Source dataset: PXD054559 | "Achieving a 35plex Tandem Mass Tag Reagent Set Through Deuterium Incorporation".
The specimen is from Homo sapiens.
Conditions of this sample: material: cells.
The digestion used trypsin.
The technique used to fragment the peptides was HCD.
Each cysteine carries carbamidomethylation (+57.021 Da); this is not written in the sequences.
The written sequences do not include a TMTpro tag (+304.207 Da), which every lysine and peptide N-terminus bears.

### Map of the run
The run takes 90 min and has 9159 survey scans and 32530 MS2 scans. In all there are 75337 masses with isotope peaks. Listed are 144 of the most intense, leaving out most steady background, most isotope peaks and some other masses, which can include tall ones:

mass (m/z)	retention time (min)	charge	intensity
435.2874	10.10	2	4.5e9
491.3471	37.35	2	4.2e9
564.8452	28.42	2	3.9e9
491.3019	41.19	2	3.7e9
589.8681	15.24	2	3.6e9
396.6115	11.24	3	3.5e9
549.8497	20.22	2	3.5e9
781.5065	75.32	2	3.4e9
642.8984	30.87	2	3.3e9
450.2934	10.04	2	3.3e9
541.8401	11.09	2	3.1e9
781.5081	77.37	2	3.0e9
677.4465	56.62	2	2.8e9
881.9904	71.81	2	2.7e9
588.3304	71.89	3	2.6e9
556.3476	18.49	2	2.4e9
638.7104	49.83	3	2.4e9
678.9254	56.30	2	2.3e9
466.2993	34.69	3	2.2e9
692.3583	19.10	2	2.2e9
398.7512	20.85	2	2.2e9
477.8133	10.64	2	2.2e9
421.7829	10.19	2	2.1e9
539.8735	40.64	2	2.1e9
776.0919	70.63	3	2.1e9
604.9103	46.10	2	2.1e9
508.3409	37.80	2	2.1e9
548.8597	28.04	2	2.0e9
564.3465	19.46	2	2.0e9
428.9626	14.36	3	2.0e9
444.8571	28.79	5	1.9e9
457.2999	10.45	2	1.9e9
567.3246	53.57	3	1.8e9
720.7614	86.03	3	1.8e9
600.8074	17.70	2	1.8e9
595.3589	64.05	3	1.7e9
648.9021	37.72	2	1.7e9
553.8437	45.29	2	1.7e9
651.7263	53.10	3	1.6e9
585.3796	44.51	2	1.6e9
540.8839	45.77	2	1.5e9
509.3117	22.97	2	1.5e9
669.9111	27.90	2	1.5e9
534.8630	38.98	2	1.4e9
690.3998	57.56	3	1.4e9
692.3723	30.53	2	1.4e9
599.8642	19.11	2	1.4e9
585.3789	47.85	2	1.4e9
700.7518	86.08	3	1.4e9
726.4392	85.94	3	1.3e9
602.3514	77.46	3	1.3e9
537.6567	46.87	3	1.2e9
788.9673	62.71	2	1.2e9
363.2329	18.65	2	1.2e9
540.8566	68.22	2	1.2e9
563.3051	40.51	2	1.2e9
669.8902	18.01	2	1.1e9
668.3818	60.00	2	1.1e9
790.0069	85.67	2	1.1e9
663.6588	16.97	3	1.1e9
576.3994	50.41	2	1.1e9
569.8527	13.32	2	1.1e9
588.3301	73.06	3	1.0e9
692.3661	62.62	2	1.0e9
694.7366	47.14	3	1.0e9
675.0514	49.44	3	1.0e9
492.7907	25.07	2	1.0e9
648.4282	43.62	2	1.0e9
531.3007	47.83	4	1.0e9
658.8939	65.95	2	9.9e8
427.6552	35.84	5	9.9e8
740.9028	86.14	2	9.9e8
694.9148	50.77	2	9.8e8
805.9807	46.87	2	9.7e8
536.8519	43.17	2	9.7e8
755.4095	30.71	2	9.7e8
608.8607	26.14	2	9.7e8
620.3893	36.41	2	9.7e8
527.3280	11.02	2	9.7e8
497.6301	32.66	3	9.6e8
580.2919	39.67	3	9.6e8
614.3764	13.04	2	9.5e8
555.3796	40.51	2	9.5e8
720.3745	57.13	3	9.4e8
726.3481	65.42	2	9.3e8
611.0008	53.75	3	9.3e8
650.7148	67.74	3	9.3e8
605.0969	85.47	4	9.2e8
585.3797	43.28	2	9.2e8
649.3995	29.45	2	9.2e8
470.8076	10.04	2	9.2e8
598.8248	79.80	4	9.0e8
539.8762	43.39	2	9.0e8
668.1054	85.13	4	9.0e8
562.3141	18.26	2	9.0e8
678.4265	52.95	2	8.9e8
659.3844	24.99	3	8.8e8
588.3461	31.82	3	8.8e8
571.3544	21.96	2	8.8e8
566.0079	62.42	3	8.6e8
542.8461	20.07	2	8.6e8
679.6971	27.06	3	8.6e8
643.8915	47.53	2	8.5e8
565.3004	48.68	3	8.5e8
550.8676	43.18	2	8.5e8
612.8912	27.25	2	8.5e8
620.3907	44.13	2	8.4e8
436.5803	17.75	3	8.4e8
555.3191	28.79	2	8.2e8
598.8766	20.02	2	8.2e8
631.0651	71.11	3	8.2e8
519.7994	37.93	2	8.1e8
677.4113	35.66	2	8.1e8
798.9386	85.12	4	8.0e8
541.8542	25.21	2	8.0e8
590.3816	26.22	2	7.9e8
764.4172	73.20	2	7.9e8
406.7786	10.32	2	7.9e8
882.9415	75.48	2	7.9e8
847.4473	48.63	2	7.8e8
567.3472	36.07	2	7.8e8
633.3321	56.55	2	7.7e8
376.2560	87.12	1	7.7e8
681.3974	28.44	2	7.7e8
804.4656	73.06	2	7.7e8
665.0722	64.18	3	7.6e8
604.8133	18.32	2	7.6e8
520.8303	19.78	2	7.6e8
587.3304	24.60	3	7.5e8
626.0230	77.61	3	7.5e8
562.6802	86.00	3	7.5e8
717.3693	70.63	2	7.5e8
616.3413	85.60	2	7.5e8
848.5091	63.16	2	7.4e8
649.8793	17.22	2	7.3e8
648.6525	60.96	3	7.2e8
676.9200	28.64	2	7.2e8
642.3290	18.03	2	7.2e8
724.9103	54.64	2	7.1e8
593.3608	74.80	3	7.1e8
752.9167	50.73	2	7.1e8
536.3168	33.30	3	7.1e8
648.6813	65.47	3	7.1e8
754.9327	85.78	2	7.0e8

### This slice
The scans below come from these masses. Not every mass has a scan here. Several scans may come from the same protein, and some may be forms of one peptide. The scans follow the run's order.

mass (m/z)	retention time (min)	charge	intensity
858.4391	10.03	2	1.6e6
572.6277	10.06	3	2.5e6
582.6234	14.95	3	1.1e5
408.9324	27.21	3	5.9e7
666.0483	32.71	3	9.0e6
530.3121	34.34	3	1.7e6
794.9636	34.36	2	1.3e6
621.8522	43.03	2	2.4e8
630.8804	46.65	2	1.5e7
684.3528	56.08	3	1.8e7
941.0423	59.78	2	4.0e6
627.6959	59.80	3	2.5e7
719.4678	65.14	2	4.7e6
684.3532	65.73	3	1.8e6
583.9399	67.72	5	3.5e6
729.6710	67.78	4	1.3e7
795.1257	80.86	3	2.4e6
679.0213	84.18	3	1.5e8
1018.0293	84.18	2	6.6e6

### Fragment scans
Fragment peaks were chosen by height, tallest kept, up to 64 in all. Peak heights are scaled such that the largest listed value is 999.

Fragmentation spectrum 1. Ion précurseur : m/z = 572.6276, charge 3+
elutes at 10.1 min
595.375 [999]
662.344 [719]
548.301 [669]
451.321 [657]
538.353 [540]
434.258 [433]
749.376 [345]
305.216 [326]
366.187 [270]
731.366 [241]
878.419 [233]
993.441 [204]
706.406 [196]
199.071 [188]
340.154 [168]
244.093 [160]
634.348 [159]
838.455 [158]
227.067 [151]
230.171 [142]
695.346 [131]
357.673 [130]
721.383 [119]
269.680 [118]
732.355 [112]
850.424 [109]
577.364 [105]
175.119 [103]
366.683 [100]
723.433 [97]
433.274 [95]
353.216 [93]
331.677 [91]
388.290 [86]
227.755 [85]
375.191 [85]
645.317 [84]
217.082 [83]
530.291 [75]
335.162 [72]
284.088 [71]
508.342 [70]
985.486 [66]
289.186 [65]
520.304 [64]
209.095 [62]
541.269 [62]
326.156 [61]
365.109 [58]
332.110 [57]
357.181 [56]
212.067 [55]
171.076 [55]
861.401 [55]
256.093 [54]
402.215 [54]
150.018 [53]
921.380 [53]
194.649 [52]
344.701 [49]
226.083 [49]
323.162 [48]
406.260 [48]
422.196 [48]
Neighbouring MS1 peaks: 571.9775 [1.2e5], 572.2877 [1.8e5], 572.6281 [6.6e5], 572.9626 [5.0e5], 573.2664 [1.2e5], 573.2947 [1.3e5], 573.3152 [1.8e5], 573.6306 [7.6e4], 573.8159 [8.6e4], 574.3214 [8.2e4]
Peptide: ENNSEDQGSK
How sure: 99%
Fragment assignments:
int. SE-H2O	199.07
int. SE	217.08
int. DQ	244.09
y2^2+	269.68
y3-H2O^2+	289.19
cleaved tag	305.22
int. SED	332.11
y4-H2O^2+	353.22
a1	406.26
b1	434.26
y1	451.32
a2	520.30
b2-H2O	530.29
y2	538.35
b2	548.30
y3-H2O	577.36
y3	595.38
a3	634.35
b3-NH3	645.32
b3	662.34
y4-NH3	706.41
a4	721.38
y4	723.43
b4-H2O	731.37
b4-NH3	732.36
b4	749.38
y5	838.46
a5	850.42
b5-NH3	861.40
b5	878.42
b6	993.44

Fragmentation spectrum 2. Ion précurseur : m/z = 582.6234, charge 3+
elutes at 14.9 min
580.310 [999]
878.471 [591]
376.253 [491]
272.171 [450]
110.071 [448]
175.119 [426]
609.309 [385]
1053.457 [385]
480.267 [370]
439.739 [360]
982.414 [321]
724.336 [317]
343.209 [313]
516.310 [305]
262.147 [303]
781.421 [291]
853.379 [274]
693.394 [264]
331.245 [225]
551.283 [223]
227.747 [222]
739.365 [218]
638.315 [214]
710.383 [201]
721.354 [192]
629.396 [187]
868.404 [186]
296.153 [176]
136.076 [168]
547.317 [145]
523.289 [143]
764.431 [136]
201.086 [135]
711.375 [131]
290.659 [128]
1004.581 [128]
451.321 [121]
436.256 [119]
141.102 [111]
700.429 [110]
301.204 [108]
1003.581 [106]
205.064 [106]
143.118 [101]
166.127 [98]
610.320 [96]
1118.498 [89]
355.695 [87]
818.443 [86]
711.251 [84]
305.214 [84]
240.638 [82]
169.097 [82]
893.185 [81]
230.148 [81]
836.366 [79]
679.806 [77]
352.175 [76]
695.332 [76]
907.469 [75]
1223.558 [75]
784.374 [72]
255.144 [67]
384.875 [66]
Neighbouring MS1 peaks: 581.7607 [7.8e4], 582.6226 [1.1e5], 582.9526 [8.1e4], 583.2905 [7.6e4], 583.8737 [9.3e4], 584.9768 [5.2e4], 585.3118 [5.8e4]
Peptide: AM[Oxidation]GLAEEDEHAPR
How sure: 90%
Fragment assignments:
imm. H	110.07
int. AP-CO	141.10
int. AP	169.10
y1	175.12
int. AE	201.09
int. M[Oxidation]G	205.06
y4^2+	240.64
y2-NH3	255.14
y2	272.17
y5-H2O^2+	296.15
cleaved tag	305.21
y3	343.21
b1	376.25
y4	480.27
b3-CH4SO	516.31
b2	523.29
b3	580.31
y5	609.31
b4-CH4SO	629.40
b4	693.39
b5-CH4SO	700.43
y6	724.34
b5	764.43
y7	853.38
y8	982.41
y9	1053.46
y11	1223.56

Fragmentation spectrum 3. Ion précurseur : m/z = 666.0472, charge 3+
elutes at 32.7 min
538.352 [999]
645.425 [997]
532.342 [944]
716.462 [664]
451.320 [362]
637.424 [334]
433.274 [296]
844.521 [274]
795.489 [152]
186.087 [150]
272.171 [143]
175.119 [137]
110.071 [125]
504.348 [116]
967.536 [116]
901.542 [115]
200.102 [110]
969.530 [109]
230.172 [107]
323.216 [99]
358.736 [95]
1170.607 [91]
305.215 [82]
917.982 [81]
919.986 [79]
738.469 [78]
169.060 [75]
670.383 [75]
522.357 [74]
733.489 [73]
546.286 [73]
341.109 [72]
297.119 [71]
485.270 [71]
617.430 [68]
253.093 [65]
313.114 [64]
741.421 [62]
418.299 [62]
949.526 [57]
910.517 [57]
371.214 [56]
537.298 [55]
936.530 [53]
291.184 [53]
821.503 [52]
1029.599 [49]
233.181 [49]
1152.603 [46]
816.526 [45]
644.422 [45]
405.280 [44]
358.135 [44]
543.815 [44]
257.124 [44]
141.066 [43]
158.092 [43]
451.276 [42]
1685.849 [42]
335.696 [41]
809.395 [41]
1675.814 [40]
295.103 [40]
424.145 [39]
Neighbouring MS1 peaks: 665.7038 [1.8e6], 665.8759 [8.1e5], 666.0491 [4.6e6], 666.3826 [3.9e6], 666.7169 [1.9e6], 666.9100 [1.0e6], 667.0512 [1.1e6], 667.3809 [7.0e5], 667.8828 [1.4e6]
Peptide: GAVLAQGQGDGTVSK
How sure: 99%
Fragment assignments:
int. QG-CO	158.09
int. QG	186.09
int. AQ	200.10
int. AQG	257.12
cleaved tag	305.22
int. GQGD	358.14
a2	405.28
b2	433.27
y1	451.32
a3	504.35
b3	532.34
y2	538.35
a4	617.43
y3	637.42
b4	645.43
b5	716.46
y4	738.47
y5	795.49
a6	816.53
b6	844.52
b7	901.54
y6	910.52
y7-H2O	949.53
y7	967.54
b8	1029.60

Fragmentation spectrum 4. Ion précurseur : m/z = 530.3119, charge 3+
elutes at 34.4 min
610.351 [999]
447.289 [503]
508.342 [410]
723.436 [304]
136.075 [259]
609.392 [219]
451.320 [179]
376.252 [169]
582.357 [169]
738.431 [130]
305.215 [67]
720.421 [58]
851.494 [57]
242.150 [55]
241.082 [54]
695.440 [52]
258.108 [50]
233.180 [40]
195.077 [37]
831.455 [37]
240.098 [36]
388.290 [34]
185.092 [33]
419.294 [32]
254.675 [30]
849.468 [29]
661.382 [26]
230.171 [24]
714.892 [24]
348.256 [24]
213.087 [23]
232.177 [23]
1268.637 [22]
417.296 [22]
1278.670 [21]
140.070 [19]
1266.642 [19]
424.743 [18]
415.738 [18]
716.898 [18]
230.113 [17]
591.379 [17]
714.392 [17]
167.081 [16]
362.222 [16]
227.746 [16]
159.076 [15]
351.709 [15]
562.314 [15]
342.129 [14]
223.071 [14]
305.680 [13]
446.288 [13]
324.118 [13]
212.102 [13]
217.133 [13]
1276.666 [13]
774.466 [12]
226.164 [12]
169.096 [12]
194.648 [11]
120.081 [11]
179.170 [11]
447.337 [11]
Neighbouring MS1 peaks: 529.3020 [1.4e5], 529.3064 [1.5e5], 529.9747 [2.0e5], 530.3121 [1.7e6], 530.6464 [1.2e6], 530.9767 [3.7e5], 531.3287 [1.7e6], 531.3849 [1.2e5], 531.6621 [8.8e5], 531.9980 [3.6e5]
Peptide: AAYLQETGK
How sure: 99%
Fragment assignments:
imm. Y	136.08
int. TG	159.08
y1^2+	226.16
int. QE-CO	230.11
int. QE-H2O	240.10
int. LQ	242.15
y2^2+	254.68
int. QE	258.11
cleaved tag	305.22
a1	348.26
b1	376.25
a2	419.29
y5-H2O^2+	424.74
b2	447.29
y1	451.32
y2	508.34
a3	582.36
y3-H2O	591.38
y3	609.39
b3	610.35
a4	695.44
y4-H2O	720.42
b4	723.44
y4	738.43
y5-NH3	849.47
b5	851.49

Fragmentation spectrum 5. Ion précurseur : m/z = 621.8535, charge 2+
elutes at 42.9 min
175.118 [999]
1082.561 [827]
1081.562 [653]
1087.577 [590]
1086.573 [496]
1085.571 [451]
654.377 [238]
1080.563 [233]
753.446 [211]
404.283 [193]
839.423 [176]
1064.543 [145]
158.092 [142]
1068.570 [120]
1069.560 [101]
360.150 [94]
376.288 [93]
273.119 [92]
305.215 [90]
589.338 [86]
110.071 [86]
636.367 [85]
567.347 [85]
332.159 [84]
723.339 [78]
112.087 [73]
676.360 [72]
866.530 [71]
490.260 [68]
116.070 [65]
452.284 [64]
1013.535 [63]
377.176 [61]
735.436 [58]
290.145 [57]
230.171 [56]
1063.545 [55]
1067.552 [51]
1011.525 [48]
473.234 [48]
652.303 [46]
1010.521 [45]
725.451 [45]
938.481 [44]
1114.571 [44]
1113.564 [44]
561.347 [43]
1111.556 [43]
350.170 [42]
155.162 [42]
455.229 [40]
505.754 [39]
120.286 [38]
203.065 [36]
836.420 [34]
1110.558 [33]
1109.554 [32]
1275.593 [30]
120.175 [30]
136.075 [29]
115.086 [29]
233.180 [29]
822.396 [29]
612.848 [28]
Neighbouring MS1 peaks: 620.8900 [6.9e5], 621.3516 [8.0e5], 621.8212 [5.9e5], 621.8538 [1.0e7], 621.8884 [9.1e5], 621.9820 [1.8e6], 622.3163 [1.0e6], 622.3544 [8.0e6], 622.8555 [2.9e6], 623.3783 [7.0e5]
Peptide: VYSVLSDR
How sure: 99%
Fragment assignments:
imm. R-NH3	112.09
imm. Y	136.08
y1-NH3	158.09
y1	175.12
y2-NH3	273.12
y2	290.15
cleaved tag	305.22
int. YSV-H2O	332.16
int. YSV	350.17
y3-NH3	360.15
a1	376.29
y3	377.18
b1	404.28
y4-NH3	473.23
y4	490.26
b2	567.35
p-H2O^2+	612.85
b3-H2O	636.37
b3	654.38
y6	676.36
a4	725.45
b4-H2O	735.44
b4	753.45
y7-NH3	822.40
y7	839.42
b5	866.53

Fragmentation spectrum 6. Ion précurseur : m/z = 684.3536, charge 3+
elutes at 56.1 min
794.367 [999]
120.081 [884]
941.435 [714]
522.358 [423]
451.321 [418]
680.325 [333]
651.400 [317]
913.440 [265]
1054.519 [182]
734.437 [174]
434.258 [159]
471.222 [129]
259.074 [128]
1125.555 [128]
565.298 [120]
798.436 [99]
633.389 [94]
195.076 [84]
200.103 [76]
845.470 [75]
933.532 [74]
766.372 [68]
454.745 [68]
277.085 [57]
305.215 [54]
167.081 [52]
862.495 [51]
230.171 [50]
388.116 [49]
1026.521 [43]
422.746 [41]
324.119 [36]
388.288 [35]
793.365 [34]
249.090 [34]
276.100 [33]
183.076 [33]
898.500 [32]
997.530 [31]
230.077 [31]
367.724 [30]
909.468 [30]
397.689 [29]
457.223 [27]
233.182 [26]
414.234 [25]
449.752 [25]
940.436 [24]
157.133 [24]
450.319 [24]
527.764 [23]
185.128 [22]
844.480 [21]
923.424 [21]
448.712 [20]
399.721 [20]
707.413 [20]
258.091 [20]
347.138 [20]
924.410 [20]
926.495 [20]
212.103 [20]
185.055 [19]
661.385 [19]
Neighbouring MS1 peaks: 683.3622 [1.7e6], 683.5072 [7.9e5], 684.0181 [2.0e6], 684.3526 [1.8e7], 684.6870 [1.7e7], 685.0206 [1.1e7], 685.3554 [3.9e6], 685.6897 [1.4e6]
Peptide: EMDNFLAQM[Oxidation]EAK
How sure: 99%
Fragment assignments:
imm. F	120.08
int. LA-CO	157.13
int. LA	185.13
int. AQ	200.10
int. DN	230.08
int. M[Oxidation]E-CO	249.09
int. M[Oxidation]E-H2O	259.07
int. QM[Oxidation]	276.10
int. M[Oxidation]E	277.09
cleaved tag	305.22
int. AQM[Oxidation]	347.14
y4-CH4SO^2+	367.72
y4^2+	399.72
b1	434.26
y1	451.32
y5-H2O^2+	454.75
y2	522.36
b2	565.30
y3-H2O	633.39
y3	651.40
b3	680.33
y4-CH4SO	734.44
a4	766.37
b4	794.37
y4	798.44
y5-CH4SO	862.50
y5-NH3	909.47
a5	913.44
b5-H2O	923.42
b5-NH3	924.41
y5	926.50
y6-CH4SO	933.53
b5	941.44
y6	997.53
a6	1026.52
b6	1054.52
b7	1125.56

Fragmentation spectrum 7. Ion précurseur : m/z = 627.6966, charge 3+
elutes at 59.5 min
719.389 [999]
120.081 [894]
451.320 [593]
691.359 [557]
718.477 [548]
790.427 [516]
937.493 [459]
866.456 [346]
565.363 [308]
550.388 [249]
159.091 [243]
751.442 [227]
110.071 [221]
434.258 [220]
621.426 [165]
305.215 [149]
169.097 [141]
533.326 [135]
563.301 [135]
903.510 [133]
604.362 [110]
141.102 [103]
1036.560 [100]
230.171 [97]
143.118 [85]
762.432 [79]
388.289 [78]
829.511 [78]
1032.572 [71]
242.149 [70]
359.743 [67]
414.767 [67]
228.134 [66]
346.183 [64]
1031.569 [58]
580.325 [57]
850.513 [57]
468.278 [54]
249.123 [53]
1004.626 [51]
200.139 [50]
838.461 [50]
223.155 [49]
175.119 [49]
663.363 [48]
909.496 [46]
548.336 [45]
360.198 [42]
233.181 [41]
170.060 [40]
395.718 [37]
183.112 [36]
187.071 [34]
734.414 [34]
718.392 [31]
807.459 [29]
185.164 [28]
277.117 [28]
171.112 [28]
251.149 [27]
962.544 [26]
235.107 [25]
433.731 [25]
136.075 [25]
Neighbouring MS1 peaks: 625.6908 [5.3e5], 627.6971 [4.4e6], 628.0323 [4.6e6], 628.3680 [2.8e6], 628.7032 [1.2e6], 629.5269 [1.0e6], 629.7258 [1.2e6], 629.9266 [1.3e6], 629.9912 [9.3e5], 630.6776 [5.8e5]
Peptide: EEQVIQVWNK
How sure: 99%
Fragment assignments:
imm. W	159.09
cleaved tag	305.22
b1	434.26
y1	451.32
y2-NH3	548.34
b2	563.30
y2	565.36
a3	663.36
b3	691.36
y3-NH3	734.41
y3	751.44
a4	762.43
b4	790.43
y4	850.51
b5	903.51
b6	1031.57
b6 13C	1032.57

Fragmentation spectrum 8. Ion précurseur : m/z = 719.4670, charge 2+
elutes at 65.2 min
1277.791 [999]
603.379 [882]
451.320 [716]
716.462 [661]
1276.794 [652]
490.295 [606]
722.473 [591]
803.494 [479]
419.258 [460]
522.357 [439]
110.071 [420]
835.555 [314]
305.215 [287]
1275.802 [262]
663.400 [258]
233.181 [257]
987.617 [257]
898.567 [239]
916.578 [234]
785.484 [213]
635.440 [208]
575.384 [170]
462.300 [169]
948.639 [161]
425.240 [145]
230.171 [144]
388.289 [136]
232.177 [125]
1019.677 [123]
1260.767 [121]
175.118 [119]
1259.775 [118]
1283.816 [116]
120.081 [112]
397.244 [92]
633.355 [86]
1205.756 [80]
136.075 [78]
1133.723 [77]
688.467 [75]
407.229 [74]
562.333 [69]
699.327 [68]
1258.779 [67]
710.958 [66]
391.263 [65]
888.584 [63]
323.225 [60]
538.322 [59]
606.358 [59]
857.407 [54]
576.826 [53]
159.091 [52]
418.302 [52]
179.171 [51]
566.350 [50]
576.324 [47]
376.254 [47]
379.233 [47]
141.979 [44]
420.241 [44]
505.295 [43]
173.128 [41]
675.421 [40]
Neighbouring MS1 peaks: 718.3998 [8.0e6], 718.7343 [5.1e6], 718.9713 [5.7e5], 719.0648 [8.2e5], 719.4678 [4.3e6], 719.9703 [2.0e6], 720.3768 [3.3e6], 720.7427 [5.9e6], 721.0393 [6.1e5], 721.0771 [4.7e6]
Peptide: NALLSLAK
How sure: 99%
Fragment assignments:
cleaved tag	305.22
a1	391.26
b1	419.26
y1	451.32
a2	462.30
b2	490.30
y2	522.36
a3	575.38
b3	603.38
y3	635.44
a4	688.47
p-NH3^2+	710.96
b4	716.46
y4	722.47
b5-H2O	785.48
b5	803.49
y5	835.56
a6	888.58
b6-H2O	898.57
b6	916.58
y6	948.64
b7	987.62
y7	1019.68

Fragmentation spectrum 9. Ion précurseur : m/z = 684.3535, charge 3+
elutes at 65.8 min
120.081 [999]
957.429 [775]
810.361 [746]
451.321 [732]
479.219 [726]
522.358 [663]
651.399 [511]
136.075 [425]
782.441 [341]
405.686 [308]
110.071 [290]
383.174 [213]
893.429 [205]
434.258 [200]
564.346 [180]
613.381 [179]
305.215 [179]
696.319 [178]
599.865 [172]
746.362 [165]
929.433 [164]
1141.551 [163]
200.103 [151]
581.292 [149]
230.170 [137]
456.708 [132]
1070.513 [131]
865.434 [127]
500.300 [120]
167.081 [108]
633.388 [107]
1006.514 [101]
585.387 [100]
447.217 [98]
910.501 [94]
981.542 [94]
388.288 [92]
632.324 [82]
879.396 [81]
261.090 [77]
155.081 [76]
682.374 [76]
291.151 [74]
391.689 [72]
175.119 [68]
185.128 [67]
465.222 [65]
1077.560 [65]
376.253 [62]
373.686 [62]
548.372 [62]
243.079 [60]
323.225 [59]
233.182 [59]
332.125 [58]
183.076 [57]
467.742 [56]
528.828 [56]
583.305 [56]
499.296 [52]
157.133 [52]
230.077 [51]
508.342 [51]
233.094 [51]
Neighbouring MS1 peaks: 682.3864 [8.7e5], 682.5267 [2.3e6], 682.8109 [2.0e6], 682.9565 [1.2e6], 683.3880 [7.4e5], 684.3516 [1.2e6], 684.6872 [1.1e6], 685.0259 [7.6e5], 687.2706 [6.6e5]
Same precursor as scan 6, but 10 min later. A modification may sit on another residue here, which would move the fragments between the two sites. Recurring here: that scan's b1, y1, y2 and y3.
Peptide: EM[Oxidation]DNFLAQMEAK
How sure: 99%
Fragment assignments:
imm. F	120.08
int. LA-CO	157.13
int. LA	185.13
int. AQ	200.10
int. DN	230.08
int. ME-CO	233.09
int. ME-H2O	243.08
int. ME	261.09
cleaved tag	305.22
int. MEA	332.13
b1	434.26
y1	451.32
y2	522.36
b2	581.29
b3-CH4SO	632.32
y3-H2O	633.39
y3	651.40
b3	696.32
b4-CH4SO	746.36
y4	782.44
b4	810.36
b5-CH4SO	893.43
y5	910.50
a5	929.43
b5	957.43
y6	981.54
b6-CH4SO	1006.51
b6	1070.51
b7-CH4SO	1077.56
b7	1141.55

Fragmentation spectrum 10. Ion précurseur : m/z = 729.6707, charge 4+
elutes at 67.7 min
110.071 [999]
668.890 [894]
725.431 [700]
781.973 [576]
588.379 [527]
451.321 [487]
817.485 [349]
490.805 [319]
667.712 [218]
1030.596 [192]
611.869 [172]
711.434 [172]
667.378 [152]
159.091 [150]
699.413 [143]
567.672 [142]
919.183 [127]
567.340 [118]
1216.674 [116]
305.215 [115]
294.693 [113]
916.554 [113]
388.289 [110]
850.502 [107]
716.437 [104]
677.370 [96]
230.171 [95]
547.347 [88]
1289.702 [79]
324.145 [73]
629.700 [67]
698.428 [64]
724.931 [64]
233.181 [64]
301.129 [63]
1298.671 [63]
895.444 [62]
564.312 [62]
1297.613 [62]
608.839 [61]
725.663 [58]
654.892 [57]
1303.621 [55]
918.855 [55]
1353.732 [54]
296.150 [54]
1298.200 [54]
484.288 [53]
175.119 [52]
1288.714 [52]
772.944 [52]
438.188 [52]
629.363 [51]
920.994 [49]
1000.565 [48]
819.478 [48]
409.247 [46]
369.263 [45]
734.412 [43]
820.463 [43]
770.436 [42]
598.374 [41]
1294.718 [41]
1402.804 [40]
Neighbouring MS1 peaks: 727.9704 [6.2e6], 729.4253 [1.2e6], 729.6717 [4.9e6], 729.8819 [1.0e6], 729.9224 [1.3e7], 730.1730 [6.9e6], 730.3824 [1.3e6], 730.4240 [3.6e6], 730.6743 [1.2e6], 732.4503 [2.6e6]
Peptide: KQDIENILHWNVTQHK
How sure: 99%
Fragment assignments:
imm. H	110.07
imm. W	159.09
y2^2+	294.69
int. HW-CO	296.15
int. WN	301.13
cleaved tag	305.22
int. HW	324.15
b1^2+	369.26
y4^2+	409.25
int. HWN	438.19
y1	451.32
b3^2+	490.81
b4^2+	547.35
b9^3+	567.34
b9^3+ 13C	567.67
y2	588.38
y7^2+	608.84
b5^2+	611.87
b10^3+	629.36
b10^3+ 13C	629.70
b11^3+	667.38
b11^3+ 13C	667.71
b6^2+	668.89
y8^2+	677.37
y3-H2O	698.43
y3-NH3	699.41
y3	716.44
b7^2+	725.43
b8^2+	781.97
y4	817.49
b9^2+	850.50
y5	916.55
b11^2+	1000.57
y6	1030.60
y7	1216.67
y8	1353.73

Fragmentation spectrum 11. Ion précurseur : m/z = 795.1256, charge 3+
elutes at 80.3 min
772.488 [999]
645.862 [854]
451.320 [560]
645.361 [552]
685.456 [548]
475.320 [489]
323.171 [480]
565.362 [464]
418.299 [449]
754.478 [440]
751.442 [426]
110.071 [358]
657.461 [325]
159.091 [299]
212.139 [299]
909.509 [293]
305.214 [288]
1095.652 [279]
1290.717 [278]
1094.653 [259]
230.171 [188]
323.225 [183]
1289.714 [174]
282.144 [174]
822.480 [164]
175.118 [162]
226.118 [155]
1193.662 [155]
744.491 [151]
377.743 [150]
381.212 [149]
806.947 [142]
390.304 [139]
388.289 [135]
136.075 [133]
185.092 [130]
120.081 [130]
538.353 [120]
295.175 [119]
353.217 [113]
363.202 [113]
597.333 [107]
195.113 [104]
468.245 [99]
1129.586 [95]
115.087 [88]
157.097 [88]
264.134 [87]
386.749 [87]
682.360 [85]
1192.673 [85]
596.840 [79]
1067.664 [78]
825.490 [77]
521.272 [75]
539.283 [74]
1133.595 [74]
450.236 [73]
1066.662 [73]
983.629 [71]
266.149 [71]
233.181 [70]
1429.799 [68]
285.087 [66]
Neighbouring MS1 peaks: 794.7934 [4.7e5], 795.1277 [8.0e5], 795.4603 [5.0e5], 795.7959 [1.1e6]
Peptide: LGPISPPQPPSVSAWNK
How sure: 99%
Fragment assignments:
int. SP-CO	157.10
imm. W	159.09
int. SP	185.09
int. PP	195.11
int. PQ	226.12
int. SPP-H2O	264.13
int. SPP	282.14
cleaved tag	305.21
int. PPQ	323.17
int. PPSV	381.21
a1	390.30
b1	418.30
y1	451.32
int. PPSVS	468.25
b2	475.32
int. PPSVSA	539.28
y2	565.36
y8^2+	596.84
y9^2+	645.36
y9^2+ 13C	645.86
a4	657.46
b4	685.46
a5	744.49
y3	751.44
b5-H2O	754.48
b5	772.49
y4	822.48
y5	909.51
a8	1066.66
a8 13C	1067.66
b8	1094.65
b8 13C	1095.65
y8	1192.67
y9	1289.71

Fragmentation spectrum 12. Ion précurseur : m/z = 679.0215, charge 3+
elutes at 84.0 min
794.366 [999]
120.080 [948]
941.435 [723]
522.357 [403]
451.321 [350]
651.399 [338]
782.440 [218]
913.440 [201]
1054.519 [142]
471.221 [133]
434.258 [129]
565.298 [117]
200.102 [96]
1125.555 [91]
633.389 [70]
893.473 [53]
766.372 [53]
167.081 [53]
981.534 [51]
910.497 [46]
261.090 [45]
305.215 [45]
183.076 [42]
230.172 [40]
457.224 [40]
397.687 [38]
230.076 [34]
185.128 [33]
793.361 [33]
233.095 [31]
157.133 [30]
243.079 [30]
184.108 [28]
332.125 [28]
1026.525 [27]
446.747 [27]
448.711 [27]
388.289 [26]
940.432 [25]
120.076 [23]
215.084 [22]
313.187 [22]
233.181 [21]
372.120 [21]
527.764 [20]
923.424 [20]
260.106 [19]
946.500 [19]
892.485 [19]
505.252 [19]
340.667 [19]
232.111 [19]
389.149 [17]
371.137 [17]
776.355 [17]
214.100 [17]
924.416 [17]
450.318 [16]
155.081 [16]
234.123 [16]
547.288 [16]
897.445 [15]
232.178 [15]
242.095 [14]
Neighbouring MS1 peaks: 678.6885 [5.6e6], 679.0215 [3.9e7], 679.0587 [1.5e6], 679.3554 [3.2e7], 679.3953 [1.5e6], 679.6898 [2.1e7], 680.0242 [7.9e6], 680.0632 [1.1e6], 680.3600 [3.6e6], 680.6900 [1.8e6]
Against scan 9, this peptide measures about 16.00 Da lighter. Recurring here: scan 9's b1, y1, y2, y3, y4, y5 and y6. Shifted by that mass: scan 9's b2 to 565.30, b4 to 794.37, b5 to 941.44, b6 to 1054.52, b7 to 1125.56.
Peptide: EMDNFLAQMEAK
How sure: 99%
Fragment assignments:
imm. F	120.08
int. LA-CO	157.13
int. LA	185.13
int. AQ	200.10
int. DN	230.08
int. QM-CO	232.11
int. ME-CO	233.10
int. ME-H2O	243.08
int. QM	260.11
int. ME	261.09
cleaved tag	305.22
int. LAQ	313.19
int. MEA	332.13
int. QME-H2O	371.14
int. QME	389.15
b1	434.26
y5-H2O^2+	446.75
y1	451.32
y2	522.36
b2-H2O	547.29
b2	565.30
y3-H2O	633.39
y3	651.40
a4	766.37
b4-H2O	776.36
y4	782.44
b4	794.37
y5-H2O	892.49
y5-NH3	893.47
y5	910.50
a5	913.44
b5-H2O	923.42
b5-NH3	924.42
b5	941.44
y6	981.53
a6	1026.53
b6	1054.52
b7	1125.56

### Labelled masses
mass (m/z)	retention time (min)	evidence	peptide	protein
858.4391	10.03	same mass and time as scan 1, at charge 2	ENNSEDQGSK	PRRC2C
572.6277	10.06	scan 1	ENNSEDQGSK	PRRC2C
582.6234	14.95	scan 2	AM[Oxidation]GLAEEDEHAPR	RFX5
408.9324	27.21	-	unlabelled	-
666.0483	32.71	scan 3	GAVLAQGQGDGTVSK	RFX5
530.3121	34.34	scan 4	AAYLQETGK	ANXA1
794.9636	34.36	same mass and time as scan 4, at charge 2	AAYLQETGK	ANXA1
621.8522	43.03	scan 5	VYSVLSDR	DNAJC9
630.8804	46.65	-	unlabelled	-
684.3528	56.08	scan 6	EMDNFLAQM[Oxidation]EAK	DNAJC9
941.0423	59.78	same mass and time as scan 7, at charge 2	EEQVIQVWNK	PRRC2C
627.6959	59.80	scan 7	EEQVIQVWNK	PRRC2C
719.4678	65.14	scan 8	NALLSLAK	ANXA1
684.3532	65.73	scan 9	EM[Oxidation]DNFLAQMEAK	DNAJC9
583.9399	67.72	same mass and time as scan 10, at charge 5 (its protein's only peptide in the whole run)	KQDIENILHWNVTQHK	ACO1 (rests on one peptide)
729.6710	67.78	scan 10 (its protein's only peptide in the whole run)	KQDIENILHWNVTQHK	ACO1 (rests on one peptide)
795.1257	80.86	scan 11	LGPISPPQPPSVSAWNK	PRRC2C
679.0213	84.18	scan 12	EMDNFLAQMEAK	DNAJC9
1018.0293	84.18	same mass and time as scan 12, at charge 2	EMDNFLAQMEAK	DNAJC9

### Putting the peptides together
- Scans 1, 7 and 11: 3 peptides of Protein PRRC2C (PRRC2C, Q9Y520). These scans cover residues 347-356, 1702-1711 and 2009-2025 of its 2896 residues.
- Scans 2 and 3: 2 peptides of DNA-binding protein RFX5 (RFX5, P48382). These scans cover residues 248-260 and 527-541 of its 616 residues.
- Scans 4 and 8: 2 peptides of Annexin A1 (ANXA1, P04083). These scans cover residues 82-90 and 178-185 of its 346 residues.
- Scans 5, 6, 9 and 12: 2 peptides of DnaJ homolog subfamily C member 9 (DNAJC9, Q8WXX5). These scans cover residues 65-72 and 230-241 of its 260 residues.